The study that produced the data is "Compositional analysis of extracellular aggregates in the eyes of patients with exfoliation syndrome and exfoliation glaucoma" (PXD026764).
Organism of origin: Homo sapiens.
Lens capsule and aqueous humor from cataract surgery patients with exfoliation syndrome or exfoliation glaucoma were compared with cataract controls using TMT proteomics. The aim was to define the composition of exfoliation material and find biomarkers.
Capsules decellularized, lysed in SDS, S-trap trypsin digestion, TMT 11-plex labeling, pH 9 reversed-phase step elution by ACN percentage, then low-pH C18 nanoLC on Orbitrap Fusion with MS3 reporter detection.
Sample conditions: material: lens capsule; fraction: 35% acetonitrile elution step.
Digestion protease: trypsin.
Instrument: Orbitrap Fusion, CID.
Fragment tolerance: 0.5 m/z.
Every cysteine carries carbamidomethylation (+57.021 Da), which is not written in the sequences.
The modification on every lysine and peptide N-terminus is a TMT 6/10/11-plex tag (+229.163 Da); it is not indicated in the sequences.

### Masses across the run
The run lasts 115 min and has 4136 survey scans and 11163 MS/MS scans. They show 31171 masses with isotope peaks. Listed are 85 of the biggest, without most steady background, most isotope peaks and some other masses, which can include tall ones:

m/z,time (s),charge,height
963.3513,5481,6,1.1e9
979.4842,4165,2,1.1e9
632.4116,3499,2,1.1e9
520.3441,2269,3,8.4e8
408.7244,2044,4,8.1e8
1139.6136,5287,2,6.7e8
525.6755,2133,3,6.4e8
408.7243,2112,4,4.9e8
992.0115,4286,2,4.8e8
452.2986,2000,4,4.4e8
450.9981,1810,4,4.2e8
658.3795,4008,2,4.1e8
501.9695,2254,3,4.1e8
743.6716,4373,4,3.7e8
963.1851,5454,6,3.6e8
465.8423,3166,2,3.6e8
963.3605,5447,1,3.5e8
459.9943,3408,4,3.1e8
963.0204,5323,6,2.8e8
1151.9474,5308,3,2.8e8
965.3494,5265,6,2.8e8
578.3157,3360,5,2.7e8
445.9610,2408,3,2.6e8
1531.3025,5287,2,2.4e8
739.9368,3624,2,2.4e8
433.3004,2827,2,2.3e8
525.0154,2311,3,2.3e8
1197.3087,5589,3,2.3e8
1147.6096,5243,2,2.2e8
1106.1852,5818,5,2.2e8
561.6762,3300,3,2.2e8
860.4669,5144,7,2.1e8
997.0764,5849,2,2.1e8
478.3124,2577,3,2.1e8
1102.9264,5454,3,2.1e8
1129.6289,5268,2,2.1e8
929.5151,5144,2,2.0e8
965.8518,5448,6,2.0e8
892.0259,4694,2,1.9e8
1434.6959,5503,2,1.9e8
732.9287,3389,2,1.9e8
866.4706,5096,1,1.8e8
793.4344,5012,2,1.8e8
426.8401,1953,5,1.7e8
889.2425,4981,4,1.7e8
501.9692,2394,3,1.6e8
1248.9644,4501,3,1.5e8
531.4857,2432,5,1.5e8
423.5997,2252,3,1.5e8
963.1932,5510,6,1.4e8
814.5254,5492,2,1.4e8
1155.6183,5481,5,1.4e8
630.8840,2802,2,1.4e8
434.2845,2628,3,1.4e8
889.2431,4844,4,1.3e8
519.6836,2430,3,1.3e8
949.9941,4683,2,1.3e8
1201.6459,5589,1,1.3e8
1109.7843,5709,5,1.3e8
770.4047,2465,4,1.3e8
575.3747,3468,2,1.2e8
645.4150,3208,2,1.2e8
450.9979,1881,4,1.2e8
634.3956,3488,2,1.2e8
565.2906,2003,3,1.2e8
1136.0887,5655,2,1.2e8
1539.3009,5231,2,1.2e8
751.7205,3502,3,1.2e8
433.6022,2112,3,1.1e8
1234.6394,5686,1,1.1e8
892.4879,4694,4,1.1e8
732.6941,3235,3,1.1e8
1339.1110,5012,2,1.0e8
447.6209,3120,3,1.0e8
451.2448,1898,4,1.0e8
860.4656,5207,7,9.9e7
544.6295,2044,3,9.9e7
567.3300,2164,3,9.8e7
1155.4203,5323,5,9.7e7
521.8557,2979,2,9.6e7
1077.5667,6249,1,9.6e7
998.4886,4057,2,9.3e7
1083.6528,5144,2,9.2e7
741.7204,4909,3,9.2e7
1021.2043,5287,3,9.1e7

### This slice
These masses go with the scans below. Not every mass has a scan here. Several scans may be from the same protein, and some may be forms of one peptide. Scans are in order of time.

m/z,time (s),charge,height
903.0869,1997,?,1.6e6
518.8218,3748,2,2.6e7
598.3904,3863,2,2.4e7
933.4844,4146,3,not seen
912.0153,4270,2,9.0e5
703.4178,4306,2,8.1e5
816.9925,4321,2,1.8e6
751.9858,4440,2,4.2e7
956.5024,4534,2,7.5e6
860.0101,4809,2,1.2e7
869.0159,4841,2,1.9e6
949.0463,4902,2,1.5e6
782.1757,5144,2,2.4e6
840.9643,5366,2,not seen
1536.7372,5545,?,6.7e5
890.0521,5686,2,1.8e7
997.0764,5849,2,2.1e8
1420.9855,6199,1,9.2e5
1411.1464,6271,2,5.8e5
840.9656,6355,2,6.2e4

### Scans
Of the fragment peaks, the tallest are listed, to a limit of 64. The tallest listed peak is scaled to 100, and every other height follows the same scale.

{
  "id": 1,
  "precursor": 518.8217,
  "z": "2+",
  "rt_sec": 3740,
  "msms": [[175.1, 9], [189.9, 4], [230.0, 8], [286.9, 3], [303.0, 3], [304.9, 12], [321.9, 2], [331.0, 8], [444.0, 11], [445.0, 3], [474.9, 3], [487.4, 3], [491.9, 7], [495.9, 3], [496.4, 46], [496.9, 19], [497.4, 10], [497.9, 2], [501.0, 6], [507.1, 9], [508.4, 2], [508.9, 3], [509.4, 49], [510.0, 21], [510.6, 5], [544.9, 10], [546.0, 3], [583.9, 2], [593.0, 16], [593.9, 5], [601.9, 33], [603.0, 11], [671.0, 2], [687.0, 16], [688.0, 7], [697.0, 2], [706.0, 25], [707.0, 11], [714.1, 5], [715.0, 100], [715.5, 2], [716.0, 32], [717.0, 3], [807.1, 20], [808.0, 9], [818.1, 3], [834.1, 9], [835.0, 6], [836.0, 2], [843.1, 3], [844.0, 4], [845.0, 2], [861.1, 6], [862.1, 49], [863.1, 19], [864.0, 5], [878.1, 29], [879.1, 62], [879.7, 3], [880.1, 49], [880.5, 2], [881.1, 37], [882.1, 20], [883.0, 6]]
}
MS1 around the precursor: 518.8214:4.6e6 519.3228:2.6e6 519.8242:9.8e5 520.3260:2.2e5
Annotated peaks: 303.0 [a1]; 304.9 [y2-NH3]; 321.9 [y2]; 331.0 [b1]; 444.0 [b2]; 445.0 [b2+i]; 474.9 [y4-NH3]; 491.9 [y4]; 509.4 [prec-H2O²⁺]; 544.9 [b3]; 546.0 [b3+i]; 583.9 [b4-H2O]; 593.0 [y5]; 593.9 [y5+i]; 601.9 [b4]; 603.0 [b4+i]; 697.0 [b5-H2O]; 706.0 [y6]; 707.0 [y6+i]; 715.0 [b5]; 844.0 [b6-H2O]; 845.0 [b6-H2O+i]; 862.1 [b6]; 863.1 [b6+i]
Proposed peptide: TLTGLFR (confidence 0.95)
From: Serine protease 56 (PRSS56, P0CW18)

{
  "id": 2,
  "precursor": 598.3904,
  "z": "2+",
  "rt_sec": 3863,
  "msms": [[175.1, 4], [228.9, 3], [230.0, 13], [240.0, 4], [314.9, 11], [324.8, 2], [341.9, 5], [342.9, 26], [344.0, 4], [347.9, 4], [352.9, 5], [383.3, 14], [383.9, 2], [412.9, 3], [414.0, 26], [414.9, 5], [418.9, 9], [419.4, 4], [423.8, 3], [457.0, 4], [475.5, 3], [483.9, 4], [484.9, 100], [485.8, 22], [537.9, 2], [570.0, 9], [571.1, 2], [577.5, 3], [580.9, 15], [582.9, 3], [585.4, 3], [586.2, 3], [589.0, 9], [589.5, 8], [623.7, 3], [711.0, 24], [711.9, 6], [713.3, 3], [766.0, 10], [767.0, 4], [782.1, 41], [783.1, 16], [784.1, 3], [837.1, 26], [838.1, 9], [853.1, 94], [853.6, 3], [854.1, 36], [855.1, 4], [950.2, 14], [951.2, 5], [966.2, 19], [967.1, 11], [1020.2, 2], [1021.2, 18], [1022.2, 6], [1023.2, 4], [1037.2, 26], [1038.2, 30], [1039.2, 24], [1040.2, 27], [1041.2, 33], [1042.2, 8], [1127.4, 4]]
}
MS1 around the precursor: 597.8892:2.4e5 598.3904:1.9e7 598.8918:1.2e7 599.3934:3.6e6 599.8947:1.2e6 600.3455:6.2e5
Annotated peaks: 314.9 [a1]; 341.9 [y3-NH3]; 342.9 [b1]; 412.9 [y4-NH3]; 414.0 [b2]; 414.9 [b2+i]; 457.0 [a3]; 483.9 [y5-NH3]; 484.9 [b3]; 485.8 [b3+i]; 570.0 [a4]; 580.9 [y6-NH3 or b4-NH3]; 589.0 [prec-H2O²⁺]; 711.0 [y7]; 711.9 [y7+i]; 766.0 [b6]; 767.0 [b6+i]; 782.1 [y8]; 783.1 [y8+i]; 837.1 [b7]; 838.1 [b7+i]; 853.1 [y9]; 950.2 [b8]; 951.2 [b8+i]; 1021.2 [b9]; 1022.2 [b9+i]
Proposed peptide: LAAIPAALAR (confidence 0.95)
From: Galactose-3-O-sulfotransferase 3 (GAL3ST3, Q96A11)

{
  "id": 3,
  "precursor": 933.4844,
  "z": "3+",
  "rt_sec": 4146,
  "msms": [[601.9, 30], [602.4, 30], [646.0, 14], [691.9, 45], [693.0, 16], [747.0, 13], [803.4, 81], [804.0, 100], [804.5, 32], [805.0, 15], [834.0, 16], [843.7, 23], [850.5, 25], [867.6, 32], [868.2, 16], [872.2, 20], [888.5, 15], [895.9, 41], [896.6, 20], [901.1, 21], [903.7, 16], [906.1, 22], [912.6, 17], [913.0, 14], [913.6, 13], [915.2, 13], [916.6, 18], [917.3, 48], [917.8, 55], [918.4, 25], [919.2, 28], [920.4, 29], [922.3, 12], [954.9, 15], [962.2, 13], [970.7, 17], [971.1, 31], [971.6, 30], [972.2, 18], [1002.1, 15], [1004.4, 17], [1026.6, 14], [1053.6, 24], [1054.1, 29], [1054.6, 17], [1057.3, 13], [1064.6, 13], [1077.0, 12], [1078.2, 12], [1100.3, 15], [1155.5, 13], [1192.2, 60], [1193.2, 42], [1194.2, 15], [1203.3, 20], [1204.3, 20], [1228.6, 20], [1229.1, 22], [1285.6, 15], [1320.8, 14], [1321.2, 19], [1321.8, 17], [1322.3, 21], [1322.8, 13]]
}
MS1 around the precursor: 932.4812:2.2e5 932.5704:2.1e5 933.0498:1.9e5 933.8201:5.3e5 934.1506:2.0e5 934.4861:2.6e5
Annotated peaks: 804.0 [y13²⁺]; 1026.6 [y17²⁺]; 1054.1 [b16²⁺]; 1077.0 [y18²⁺]; 1228.6 [y21²⁺]
Proposed peptide: LFGVTSWGDGCGEPGKPGVYTR (confidence 0.40)
From: Serine protease 56 (PRSS56, P0CW18), if the peptide is right

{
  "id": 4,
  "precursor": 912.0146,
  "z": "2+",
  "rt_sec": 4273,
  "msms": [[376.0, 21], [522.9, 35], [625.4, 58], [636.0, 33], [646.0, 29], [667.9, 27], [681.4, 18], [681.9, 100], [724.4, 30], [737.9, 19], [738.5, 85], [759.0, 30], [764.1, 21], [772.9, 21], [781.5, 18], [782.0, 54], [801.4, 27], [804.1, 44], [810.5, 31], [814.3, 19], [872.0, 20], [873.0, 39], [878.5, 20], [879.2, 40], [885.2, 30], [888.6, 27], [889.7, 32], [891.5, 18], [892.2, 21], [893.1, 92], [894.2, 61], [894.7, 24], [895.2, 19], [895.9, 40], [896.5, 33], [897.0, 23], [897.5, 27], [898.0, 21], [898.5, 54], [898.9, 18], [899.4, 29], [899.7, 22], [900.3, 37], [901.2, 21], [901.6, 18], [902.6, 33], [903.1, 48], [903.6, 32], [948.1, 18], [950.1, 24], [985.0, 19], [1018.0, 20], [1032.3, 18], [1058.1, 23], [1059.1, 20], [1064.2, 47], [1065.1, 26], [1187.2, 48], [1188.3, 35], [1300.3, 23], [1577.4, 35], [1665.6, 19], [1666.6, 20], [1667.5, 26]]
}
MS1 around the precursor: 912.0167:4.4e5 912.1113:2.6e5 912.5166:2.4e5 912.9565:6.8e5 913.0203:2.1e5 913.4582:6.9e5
Annotated peaks: 376.0 [y1]; 522.9 [y2]; 636.0 [y3]; 646.0 [b4]; 759.0 [b5]; 764.1 [y4]; 873.0 [b6]; 903.1 [prec-H2O²⁺]; 950.1 [y5]; 1064.2 [y6]; 1065.1 [y6+i]; 1187.2 [b8]; 1188.3 [b8+i]; 1300.3 [b9]
Proposed peptide: SSNQINWQIFK (confidence 0.98)
From: Coagulation factor V (F5, P12259)

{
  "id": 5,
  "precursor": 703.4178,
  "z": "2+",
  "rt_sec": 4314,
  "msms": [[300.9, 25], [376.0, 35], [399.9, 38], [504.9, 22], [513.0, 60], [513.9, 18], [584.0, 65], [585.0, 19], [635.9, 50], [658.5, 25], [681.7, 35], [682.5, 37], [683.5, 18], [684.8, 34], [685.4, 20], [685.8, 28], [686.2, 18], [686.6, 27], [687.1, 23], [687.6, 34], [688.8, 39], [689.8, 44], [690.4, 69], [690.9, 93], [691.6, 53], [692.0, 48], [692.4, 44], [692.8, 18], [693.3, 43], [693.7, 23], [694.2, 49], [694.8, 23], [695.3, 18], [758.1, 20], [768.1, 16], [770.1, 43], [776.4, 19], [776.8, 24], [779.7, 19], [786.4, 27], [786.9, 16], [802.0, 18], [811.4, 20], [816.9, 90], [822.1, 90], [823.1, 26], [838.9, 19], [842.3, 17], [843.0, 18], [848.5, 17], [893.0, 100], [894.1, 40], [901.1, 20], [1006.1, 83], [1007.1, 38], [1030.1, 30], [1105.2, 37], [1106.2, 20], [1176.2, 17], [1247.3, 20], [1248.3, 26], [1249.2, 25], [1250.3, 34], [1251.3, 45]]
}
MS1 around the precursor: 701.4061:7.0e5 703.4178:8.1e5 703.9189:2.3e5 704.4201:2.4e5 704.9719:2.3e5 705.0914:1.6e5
Annotated peaks: 300.9 [b1]; 376.0 [y1]; 399.9 [b2]; 504.9 [y2]; 513.0 [b3]; 513.9 [b3+i]; 584.0 [b4]; 585.0 [b4+i]; 635.9 [y3]; 694.2 [prec-H2O²⁺]; 770.1 [b5]; 822.1 [y4]; 823.1 [y4+i]; 893.0 [y5]; 894.1 [y5+i]; 901.1 [b6]; 1006.1 [y6]; 1007.1 [y6+i]; 1030.1 [b7]; 1105.2 [y7]; 1106.2 [y7+i]
Proposed peptide: AVIAWMEK (confidence 0.99)
From: Inactive carboxypeptidase-like protein X2 (CPXM2, Q8N436)

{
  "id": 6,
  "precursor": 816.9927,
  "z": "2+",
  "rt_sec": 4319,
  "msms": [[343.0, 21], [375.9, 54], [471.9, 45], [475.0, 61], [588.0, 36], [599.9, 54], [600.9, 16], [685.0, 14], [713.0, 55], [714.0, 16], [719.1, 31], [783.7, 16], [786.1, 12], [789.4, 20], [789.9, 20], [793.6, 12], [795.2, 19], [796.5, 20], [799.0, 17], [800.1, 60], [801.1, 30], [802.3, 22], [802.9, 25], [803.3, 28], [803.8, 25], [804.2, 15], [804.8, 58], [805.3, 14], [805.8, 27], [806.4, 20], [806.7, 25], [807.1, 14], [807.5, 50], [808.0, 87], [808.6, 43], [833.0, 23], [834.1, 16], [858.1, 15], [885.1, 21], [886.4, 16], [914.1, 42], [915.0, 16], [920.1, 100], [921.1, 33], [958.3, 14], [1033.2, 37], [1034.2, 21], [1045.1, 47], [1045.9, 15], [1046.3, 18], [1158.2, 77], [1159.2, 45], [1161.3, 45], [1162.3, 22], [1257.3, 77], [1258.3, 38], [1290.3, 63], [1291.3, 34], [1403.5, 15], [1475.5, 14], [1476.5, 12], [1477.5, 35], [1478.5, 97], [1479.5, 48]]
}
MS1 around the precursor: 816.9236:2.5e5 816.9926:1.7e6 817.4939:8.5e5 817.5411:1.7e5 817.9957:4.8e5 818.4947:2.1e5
Annotated peaks: 343.0 [b1]; 375.9 [y1]; 471.9 [b2]; 475.0 [y2]; 588.0 [y3]; 599.9 [b3]; 600.9 [b3+i]; 685.0 [a4]; 713.0 [b4]; 714.0 [b4+i]; 719.1 [y4]; 800.1 [b5]; 801.1 [b5+i]; 807.5 [prec-H2O²⁺]; 833.0 [y5]; 914.1 [b6]; 915.0 [b6+i]; 920.1 [y6]; 921.1 [y6+i]; 1033.2 [y7]; 1034.2 [y7+i]; 1045.1 [b7]; 1158.2 [b8]; 1159.2 [b8+i]; 1161.3 [y8]; 1162.3 [y8+i]; 1257.3 [b9]; 1258.3 [b9+i]; 1290.3 [y9]; 1291.3 [y9+i]
Proposed peptide: IEQLSNMIVK (confidence 0.99)
From: Transforming growth factor beta-2 proprotein (TGFB2, P61812)

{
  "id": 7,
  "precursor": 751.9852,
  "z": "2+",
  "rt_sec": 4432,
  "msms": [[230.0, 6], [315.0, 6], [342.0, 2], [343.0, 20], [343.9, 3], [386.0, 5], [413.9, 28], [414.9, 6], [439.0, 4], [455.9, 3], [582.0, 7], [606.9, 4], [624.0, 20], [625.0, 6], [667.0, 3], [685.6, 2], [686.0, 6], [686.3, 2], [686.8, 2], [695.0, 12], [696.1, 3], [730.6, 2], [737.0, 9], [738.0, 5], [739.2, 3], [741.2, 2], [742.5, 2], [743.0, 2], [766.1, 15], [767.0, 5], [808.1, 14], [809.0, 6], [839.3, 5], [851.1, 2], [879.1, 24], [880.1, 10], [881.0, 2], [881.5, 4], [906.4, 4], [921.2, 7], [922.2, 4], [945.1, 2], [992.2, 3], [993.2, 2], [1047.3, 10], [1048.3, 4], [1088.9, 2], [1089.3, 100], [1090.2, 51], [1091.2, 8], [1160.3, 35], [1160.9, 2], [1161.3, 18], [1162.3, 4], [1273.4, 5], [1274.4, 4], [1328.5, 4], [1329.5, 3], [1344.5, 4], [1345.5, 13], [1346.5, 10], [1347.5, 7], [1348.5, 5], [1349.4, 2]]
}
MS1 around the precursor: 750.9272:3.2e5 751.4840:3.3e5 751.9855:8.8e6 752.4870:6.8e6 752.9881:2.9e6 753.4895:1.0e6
Annotated peaks: 343.0 [b1]; 386.0 [a2]; 413.9 [b2]; 414.9 [b2+i]; 439.0 [y4-NH3]; 455.9 [y4]; 582.0 [b4]; 606.9 [y6-NH3]; 624.0 [y6]; 625.0 [y6+i]; 667.0 [a5]; 695.0 [b5]; 696.1 [b5+i]; 737.0 [y7]; 738.0 [y7+i]; 766.1 [b6]; 767.0 [b6+i]; 808.1 [y8]; 809.0 [y8+i]; 879.1 [b7]; 880.1 [b7+i]; 921.2 [y9]; 922.2 [y9+i]; 992.2 [y10]; 993.2 [y10+i]; 1047.3 [b9]; 1048.3 [b9+i]; 1089.3 [y11]; 1090.2 [y11+i]; 1160.3 [y12]; 1328.5 [b12]; 1329.5 [b12+i]
Proposed peptide: LAPALALPAPALR (confidence 0.99)
From: Serine protease 56 (PRSS56, P0CW18)

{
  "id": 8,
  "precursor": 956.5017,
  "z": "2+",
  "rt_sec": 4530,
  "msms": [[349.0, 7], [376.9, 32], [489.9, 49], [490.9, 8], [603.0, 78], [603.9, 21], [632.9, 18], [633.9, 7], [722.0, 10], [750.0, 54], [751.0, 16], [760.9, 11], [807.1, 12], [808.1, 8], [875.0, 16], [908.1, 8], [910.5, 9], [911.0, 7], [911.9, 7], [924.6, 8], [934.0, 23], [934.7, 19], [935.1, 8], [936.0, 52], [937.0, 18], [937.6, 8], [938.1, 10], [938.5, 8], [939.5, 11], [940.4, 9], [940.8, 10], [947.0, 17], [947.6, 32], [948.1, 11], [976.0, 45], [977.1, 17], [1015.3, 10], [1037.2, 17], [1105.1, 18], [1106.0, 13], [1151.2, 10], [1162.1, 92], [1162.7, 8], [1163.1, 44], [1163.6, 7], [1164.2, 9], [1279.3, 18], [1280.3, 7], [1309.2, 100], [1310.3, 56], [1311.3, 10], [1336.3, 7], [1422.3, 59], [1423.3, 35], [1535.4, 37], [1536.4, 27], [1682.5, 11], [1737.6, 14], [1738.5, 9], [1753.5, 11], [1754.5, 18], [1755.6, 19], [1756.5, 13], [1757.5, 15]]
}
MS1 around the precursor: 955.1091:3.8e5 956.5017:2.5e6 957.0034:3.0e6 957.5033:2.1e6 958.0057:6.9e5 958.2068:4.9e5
Annotated peaks: 349.0 [a1]; 376.9 [b1]; 489.9 [b2]; 490.9 [b2+i]; 603.0 [b3]; 603.9 [b3+i]; 632.9 [y5]; 633.9 [y5+i]; 722.0 [a4]; 750.0 [b4]; 751.0 [b4+i]; 760.9 [y6]; 807.1 [b5]; 808.1 [b5+i]; 875.0 [y7]; 908.1 [a6]; 947.6 [prec-H2O²⁺]; 976.0 [y8]; 977.1 [y8+i]; 1037.2 [b7]; 1105.1 [y9]; 1106.0 [y9+i]; 1151.2 [b8]; 1162.1 [y10]; 1279.3 [b9]; 1280.3 [b9+i]; 1309.2 [y11]; 1310.3 [y11+i]; 1336.3 [b10]; 1422.3 [y12]; 1423.3 [y12+i]; 1535.4 [y13]; 1536.4 [y13+i]; 1737.6 [b13]; 1738.5 [b13+i]
Proposed peptide: FLLFGETNQGCQIR (confidence 0.99)
From: Hepatic triacylglycerol lipase (LIPC, P11150)

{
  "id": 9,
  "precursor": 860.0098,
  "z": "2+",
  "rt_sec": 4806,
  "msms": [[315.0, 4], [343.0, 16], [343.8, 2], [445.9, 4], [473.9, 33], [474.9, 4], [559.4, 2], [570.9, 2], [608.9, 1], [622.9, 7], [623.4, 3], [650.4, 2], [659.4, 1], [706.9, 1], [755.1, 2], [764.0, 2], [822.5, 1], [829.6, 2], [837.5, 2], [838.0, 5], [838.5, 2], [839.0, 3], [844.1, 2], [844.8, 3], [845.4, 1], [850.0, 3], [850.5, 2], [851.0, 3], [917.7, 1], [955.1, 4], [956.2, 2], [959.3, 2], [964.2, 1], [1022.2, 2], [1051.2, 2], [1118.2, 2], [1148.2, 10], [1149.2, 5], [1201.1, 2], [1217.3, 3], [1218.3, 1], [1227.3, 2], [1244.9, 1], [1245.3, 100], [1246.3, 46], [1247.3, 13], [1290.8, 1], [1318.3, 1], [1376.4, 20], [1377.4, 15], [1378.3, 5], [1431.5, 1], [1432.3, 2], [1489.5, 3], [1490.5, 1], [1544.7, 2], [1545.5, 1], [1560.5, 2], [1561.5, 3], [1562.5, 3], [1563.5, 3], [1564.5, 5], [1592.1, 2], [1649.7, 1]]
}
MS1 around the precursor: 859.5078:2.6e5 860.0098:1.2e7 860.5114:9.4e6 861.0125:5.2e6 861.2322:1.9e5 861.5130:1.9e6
Annotated peaks: 315.0 [a1]; 343.0 [b1]; 445.9 [a2]; 473.9 [b2]; 474.9 [b2+i]; 755.1 [b5]; 838.0 [b6-H2O]; 955.1 [b7]; 956.2 [b7+i]; 1118.2 [b8]; 1148.2 [y10]; 1149.2 [y10+i]; 1217.3 [b9]; 1218.3 [b9+i]; 1227.3 [y11-H2O]; 1245.3 [y11]; 1246.3 [y11+i]; 1376.4 [y12]; 1377.4 [y12+i]; 1431.5 [b11]; 1544.7 [b12]; 1545.5 [b12+i]
Proposed peptide: LMPPSTVYVTILR (confidence 0.95)
From: Galactose-3-O-sulfotransferase 3 (GAL3ST3, Q96A11)

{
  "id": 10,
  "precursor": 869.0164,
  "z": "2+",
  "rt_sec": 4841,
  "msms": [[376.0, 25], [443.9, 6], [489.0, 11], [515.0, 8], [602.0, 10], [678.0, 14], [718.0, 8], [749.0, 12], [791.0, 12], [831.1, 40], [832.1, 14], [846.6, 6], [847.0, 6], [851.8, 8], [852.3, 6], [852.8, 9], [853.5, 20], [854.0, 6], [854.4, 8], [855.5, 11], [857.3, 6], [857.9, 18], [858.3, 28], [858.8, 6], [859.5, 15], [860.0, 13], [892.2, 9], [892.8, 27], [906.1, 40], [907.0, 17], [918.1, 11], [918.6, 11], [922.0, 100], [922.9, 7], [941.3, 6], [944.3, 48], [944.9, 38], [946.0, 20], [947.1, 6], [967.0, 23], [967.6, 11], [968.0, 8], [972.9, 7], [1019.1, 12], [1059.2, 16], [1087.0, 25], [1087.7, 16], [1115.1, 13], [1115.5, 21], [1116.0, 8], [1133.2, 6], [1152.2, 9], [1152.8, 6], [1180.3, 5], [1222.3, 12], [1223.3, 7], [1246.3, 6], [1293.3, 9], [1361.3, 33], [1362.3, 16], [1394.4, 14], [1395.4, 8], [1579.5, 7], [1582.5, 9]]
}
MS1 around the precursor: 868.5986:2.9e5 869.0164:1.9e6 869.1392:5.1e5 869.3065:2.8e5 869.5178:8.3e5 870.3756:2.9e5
Annotated peaks: 376.0 [y1]; 443.9 [b2]; 515.0 [b3]; 678.0 [b4]; 718.0 [y4]; 791.0 [b5]; 831.1 [y5]; 832.1 [y5+i]; 859.5 [prec-H2O²⁺]; 906.1 [b6]; 907.0 [b6+i]; 1059.2 [y7]; 1133.2 [b8]; 1222.3 [y8]; 1223.3 [y8+i]; 1246.3 [b9]; 1293.3 [y9]; 1361.3 [b10]; 1362.3 [b10+i]; 1394.4 [y10]; 1395.4 [y10+i]
Proposed peptide: LTAYLDLNLDK (confidence 0.99)
From: Integral membrane protein 2B (ITM2B, Q9Y287)

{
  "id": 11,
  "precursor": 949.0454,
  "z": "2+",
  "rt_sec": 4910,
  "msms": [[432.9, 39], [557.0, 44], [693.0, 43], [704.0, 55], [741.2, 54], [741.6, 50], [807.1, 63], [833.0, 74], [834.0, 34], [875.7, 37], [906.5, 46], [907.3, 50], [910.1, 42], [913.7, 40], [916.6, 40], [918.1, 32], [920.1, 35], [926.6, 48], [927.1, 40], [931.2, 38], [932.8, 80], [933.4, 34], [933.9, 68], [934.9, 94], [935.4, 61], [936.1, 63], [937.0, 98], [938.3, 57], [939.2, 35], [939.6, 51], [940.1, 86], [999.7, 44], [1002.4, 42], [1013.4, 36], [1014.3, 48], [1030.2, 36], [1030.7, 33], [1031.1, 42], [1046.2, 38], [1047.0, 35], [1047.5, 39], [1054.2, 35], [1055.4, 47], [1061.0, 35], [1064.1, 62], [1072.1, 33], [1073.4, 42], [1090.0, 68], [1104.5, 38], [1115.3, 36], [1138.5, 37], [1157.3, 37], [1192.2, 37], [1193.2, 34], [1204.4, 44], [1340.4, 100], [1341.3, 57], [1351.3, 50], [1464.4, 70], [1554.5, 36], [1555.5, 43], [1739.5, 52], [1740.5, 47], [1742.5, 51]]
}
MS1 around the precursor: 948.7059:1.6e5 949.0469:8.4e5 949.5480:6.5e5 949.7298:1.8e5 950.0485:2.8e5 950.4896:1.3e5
Annotated peaks: 432.9 [y2]; 557.0 [b3]; 693.0 [y4]; 704.0 [b4]; 807.1 [y5]; 833.0 [b5]; 834.0 [b5+i]; 1064.1 [y7]; 1072.1 [b7-H2O]; 1193.2 [y8]; 1340.4 [y9]; 1341.3 [y9+i]; 1351.3 [b9]; 1464.4 [b10]; 1554.5 [y11]; 1555.5 [y11+i]
Proposed peptide: LTIFEQENFLGK (confidence 0.98)
From: Beta-crystallin A4 (CRYBA4, P53673)

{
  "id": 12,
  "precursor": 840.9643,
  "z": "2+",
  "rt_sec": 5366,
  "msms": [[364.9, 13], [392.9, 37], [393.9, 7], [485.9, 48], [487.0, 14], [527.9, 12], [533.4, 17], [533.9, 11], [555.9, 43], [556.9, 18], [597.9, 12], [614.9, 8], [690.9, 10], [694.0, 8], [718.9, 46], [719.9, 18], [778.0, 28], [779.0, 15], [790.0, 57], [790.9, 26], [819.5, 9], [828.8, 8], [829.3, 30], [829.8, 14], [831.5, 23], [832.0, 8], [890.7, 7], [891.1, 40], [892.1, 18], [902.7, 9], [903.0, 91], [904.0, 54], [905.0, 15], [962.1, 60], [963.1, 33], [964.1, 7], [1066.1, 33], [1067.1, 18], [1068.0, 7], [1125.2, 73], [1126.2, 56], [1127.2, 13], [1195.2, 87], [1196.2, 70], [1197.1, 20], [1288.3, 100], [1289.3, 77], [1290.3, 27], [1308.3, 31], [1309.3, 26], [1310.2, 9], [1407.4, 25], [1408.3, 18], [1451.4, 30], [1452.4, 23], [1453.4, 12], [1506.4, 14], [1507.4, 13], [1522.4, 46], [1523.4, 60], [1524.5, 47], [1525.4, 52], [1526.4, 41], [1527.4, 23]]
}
Annotated peaks: 364.9 [a1]; 392.9 [b1]; 393.9 [b1+i]; 485.9 [y4]; 487.0 [y4+i]; 527.9 [a2]; 555.9 [b2]; 556.9 [b2+i]; 614.9 [y5]; 690.9 [a3]; 718.9 [b3]; 719.9 [b3+i]; 778.0 [y6]; 779.0 [y6+i]; 790.0 [b4]; 790.9 [b4+i]; 891.1 [y7]; 892.1 [y7+i]; 903.0 [b5]; 904.0 [b5+i]; 962.1 [y8]; 963.1 [y8+i]; 1066.1 [b6]; 1067.1 [b6+i]; 1125.2 [y9]; 1126.2 [y9+i]; 1195.2 [b7]; 1196.2 [b7+i]; 1288.3 [y10]; 1289.3 [y10+i]; 1308.3 [b8]; 1309.3 [b8+i]; 1407.4 [b9]; 1408.3 [b9+i]; 1506.4 [b10]; 1507.4 [b10+i]
Proposed peptide: YYYALYELVVR (confidence 0.99)
From: Laminin subunit beta-2 (LAMB2, P55268)

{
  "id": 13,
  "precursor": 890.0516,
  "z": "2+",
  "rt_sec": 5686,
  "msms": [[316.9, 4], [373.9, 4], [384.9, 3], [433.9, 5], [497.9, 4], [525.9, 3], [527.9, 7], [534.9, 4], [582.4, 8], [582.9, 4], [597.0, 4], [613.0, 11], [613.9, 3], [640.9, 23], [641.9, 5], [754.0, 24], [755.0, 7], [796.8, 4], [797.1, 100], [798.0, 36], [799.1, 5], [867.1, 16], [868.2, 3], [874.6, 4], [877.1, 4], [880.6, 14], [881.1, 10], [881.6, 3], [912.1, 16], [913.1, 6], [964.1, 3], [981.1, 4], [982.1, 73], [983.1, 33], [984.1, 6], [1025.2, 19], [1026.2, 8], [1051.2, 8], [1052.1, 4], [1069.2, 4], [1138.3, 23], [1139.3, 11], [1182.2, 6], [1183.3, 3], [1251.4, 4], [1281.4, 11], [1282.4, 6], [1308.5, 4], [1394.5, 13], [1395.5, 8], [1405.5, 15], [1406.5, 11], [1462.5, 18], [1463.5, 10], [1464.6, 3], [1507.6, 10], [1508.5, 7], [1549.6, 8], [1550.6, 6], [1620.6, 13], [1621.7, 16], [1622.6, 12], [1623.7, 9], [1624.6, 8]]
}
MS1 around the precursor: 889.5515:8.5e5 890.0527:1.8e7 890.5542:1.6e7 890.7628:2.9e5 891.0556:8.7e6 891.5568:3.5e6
Annotated peaks: 316.9 [b1]; 373.9 [b2]; 384.9 [y3]; 497.9 [y4]; 527.9 [b4]; 597.0 [y5]; 613.0 [a5]; 640.9 [b5]; 641.9 [b5+i]; 754.0 [b6]; 755.0 [b6+i]; 797.1 [y7]; 798.0 [y7+i]; 867.1 [b7]; 868.2 [b7+i]; 880.6 [prec-H2O²⁺]; 912.1 [y8]; 913.1 [y8+i]; 964.1 [b8-H2O]; 982.1 [b8]; 983.1 [b8+i]; 1025.2 [y9]; 1026.2 [y9+i]; 1051.2 [b9-H2O]; 1052.1 [b9-H2O+i]; 1069.2 [b9]; 1138.3 [y10]; 1139.3 [y10+i]; 1182.2 [b10]; 1183.3 [b10+i]; 1251.4 [y11]; 1281.4 [b11]; 1282.4 [b11+i]; 1308.5 [y12]; 1394.5 [b12]; 1395.5 [b12+i]; 1405.5 [y13]; 1406.5 [y13+i]; 1462.5 [y14]; 1463.5 [y14+i]; 1507.6 [b13]; 1508.5 [b13+i]
Proposed peptide: SGPGLLIDSLVLLPR (confidence 0.99)
From: Laminin subunit beta-2 (LAMB2, P55268)

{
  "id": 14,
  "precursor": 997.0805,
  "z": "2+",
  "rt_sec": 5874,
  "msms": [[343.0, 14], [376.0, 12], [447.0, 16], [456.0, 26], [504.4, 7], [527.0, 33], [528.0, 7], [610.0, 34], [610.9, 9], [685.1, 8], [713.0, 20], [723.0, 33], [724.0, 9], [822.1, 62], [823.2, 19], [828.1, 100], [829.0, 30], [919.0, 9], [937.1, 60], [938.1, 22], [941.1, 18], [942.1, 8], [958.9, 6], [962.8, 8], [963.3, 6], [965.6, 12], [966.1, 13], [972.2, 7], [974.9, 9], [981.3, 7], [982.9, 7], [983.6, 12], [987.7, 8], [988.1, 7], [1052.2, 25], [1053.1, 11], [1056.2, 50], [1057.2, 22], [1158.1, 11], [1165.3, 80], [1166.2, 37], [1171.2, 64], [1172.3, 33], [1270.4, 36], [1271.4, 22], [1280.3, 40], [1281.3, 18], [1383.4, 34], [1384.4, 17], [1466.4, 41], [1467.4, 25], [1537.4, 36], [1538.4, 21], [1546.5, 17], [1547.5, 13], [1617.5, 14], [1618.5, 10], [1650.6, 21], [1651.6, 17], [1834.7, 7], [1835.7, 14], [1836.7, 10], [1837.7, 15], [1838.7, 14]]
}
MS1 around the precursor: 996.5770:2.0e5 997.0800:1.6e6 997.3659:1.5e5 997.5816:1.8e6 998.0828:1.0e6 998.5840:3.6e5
Annotated peaks: 343.0 [b1]; 376.0 [y1]; 447.0 [y2]; 456.0 [b2]; 527.0 [b3]; 528.0 [b3+i]; 610.0 [y3]; 610.9 [y3+i]; 685.1 [a4]; 713.0 [b4]; 723.0 [y4]; 724.0 [y4+i]; 822.1 [y5]; 823.2 [y5+i]; 828.1 [b5]; 829.0 [b5+i]; 937.1 [y6]; 938.1 [y6+i]; 941.1 [b6]; 942.1 [b6+i]; 987.7 [prec-H2O²⁺]; 1052.2 [y7]; 1053.1 [y7+i]; 1056.2 [b7]; 1057.2 [b7+i]; 1165.3 [y8]; 1166.2 [y8+i]; 1171.2 [b8]; 1172.3 [b8+i]; 1270.4 [b9]; 1271.4 [b9+i]; 1280.3 [y9]; 1281.3 [y9+i]; 1383.4 [b10]; 1384.4 [b10+i]; 1466.4 [y10]; 1467.4 [y10+i]; 1537.4 [y11]; 1538.4 [y11+i]; 1546.5 [b11]; 1547.5 [b11+i]; 1617.5 [b12]; 1618.5 [b12+i]; 1650.6 [y12]; 1651.6 [y12+i]
Proposed peptide: LLAWDLDDVLYAK (confidence 0.99)
From: Galactose-3-O-sulfotransferase 3 (GAL3ST3, Q96A11)

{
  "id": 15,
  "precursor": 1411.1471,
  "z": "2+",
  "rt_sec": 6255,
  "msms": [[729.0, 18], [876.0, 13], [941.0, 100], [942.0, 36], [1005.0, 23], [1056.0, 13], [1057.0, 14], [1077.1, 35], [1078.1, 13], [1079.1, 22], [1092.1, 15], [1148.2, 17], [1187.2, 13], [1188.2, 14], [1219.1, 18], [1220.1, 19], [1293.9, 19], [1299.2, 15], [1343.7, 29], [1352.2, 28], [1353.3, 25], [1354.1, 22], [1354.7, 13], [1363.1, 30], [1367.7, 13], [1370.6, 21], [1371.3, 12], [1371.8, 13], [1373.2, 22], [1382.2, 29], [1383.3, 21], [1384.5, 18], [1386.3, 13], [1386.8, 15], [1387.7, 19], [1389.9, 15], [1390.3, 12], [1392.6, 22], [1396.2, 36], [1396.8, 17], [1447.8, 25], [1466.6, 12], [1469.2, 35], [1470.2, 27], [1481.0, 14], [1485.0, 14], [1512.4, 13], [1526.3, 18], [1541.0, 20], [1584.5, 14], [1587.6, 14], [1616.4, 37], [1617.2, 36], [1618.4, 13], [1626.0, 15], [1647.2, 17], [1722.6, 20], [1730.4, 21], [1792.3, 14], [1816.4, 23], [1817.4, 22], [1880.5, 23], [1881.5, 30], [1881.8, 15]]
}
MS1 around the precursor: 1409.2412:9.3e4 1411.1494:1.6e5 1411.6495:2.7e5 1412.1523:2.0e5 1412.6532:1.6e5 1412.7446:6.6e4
Annotated peaks: 729.0 [b5]; 876.0 [b6]; 941.0 [y7]; 942.0 [y7+i]; 1005.0 [b7]; 1056.0 [y8]; 1092.1 [b8]; 1187.2 [b9-H2O]; 1219.1 [y9]; 1352.2 [b10]; 1353.3 [b10+i]; 1382.2 [y10]; 1383.3 [y10+i]; 1469.2 [y11]; 1470.2 [y11+i]; 1584.5 [b12-H2O]; 1616.4 [y12]; 1816.4 [y14]; 1817.4 [y14+i]; 1880.5 [b14]; 1881.5 [b14+i]
Proposed peptide: EPAAMFESLFSYYN[Deamidated]QYCPAFR (confidence 0.90) or EPAAMFESLFSYYNQ[Deamidated]YCPAFR (confidence 0.05)
The fragments leave the site open.
From: Galactose-3-O-sulfotransferase 3 (GAL3ST3, Q96A11)

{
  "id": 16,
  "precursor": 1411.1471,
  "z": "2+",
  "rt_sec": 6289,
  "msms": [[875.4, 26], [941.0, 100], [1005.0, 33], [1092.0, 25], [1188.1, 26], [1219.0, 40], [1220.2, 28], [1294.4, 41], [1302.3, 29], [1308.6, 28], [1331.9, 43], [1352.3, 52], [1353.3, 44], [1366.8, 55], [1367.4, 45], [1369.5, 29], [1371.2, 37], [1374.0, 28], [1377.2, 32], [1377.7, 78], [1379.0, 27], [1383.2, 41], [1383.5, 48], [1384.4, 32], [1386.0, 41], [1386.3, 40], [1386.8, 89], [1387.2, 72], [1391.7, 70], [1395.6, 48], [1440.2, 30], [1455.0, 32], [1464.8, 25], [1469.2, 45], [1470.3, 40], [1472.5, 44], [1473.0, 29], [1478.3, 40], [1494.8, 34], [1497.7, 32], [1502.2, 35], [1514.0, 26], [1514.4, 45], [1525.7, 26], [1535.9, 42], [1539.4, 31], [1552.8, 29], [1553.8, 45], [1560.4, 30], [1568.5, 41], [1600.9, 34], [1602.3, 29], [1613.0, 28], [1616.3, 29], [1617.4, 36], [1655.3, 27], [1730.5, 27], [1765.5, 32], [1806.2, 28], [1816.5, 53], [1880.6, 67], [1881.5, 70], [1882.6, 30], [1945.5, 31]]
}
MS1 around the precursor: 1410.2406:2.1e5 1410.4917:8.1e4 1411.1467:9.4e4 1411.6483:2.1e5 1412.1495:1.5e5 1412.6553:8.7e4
Annotated peaks: 941.0 [y7]; 1092.0 [b8]; 1219.0 [y9]; 1220.2 [y9+i]; 1352.3 [b10]; 1353.3 [b10+i]; 1469.2 [y11]; 1470.3 [y11+i]; 1616.3 [y12]; 1617.4 [y12+i]; 1765.5 [b13]; 1816.5 [y14]; 1880.6 [b14]; 1881.5 [b14+i]; 1945.5 [y15]
Proposed peptide: EPAAMFESLFSYYN[Deamidated]QYCPAFR (confidence 0.30)
From: Galactose-3-O-sulfotransferase 3 (GAL3ST3, Q96A11), if the peptide is right

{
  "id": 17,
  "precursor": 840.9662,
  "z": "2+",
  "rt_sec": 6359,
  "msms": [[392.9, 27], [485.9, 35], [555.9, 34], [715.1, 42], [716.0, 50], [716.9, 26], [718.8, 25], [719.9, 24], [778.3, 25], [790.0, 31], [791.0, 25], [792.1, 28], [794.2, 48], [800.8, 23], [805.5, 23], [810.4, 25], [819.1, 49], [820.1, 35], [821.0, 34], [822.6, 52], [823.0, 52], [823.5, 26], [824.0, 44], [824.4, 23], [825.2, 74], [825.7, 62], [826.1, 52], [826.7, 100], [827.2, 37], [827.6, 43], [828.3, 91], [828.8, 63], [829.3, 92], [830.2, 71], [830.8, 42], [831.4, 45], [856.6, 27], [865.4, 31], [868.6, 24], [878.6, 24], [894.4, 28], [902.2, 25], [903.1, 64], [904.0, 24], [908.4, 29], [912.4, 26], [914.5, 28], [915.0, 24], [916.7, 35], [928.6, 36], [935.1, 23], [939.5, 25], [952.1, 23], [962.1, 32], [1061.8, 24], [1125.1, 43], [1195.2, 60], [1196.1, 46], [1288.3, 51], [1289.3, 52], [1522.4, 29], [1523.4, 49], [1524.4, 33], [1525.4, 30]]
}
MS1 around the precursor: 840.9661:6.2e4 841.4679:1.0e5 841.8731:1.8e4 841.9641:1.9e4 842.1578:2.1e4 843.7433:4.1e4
The same precursor as scan 12, but 17 min later. Recurring here: scan 12's b4, b5, b7, y4, y6, y8, y9 and y10.
Annotated peaks: 392.9 [b1]; 485.9 [y4]; 555.9 [b2]; 778.3 [y6]; 790.0 [b4]; 903.1 [b5]; 904.0 [b5+i]; 962.1 [y8]; 1125.1 [y9]; 1195.2 [b7]; 1196.1 [b7+i]; 1288.3 [y10]
Proposed peptide: YYYALYELVVR (confidence 0.90)
From: Laminin subunit beta-2 (LAMB2, P55268)

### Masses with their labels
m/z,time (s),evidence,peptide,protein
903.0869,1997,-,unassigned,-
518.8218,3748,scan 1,TLTGLFR,PRSS56
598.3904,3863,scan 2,LAAIPAALAR,GAL3ST3
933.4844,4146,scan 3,LFGVTSWGDGCGEPGKPGVYTR (only a guess),"PRSS56, if the peptide is right"
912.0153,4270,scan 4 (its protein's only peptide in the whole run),SSNQINWQIFK,F5 (rests on one peptide)
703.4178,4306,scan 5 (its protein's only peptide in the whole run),AVIAWMEK,CPXM2 (rests on one peptide)
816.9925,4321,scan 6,IEQLSNMIVK,TGFB2
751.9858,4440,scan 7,LAPALALPAPALR,PRSS56
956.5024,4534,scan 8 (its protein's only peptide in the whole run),FLLFGETNQGCQIR,LIPC (rests on one peptide)
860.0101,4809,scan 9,LMPPSTVYVTILR,GAL3ST3
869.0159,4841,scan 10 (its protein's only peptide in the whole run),LTAYLDLNLDK,ITM2B (rests on one peptide)
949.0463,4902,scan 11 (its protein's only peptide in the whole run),LTIFEQENFLGK,CRYBA4 (rests on one peptide)
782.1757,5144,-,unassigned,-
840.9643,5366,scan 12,YYYALYELVVR,LAMB2
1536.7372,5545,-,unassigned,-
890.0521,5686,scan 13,SGPGLLIDSLVLLPR,LAMB2
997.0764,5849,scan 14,LLAWDLDDVLYAK,GAL3ST3
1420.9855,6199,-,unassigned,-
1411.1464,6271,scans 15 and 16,EPAAMFESLFSYYN[Deamidated]QYCPAFR (site uncertain),GAL3ST3
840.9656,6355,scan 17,YYYALYELVVR,LAMB2

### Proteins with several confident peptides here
- Scans 1 and 7: 2 peptides of Serine protease 56 (PRSS56, P0CW18). These scans cover residues 424-436 and 516-522 of its 603 residues. Scan 3 may belong here too.
- Scans 2, 9, 14 and 15: 4 peptides of Galactose-3-O-sulfotransferase 3 (GAL3ST3, Q96A11). These scans cover residues 140-173, 254-266 and 276-285 of its 431 residues. Scan 16 may belong here too.
- Scans 12, 13 and 17: 2 peptides of Laminin subunit beta-2 (LAMB2, P55268). These scans cover residues 270-280 and 709-723 of its 1798 residues.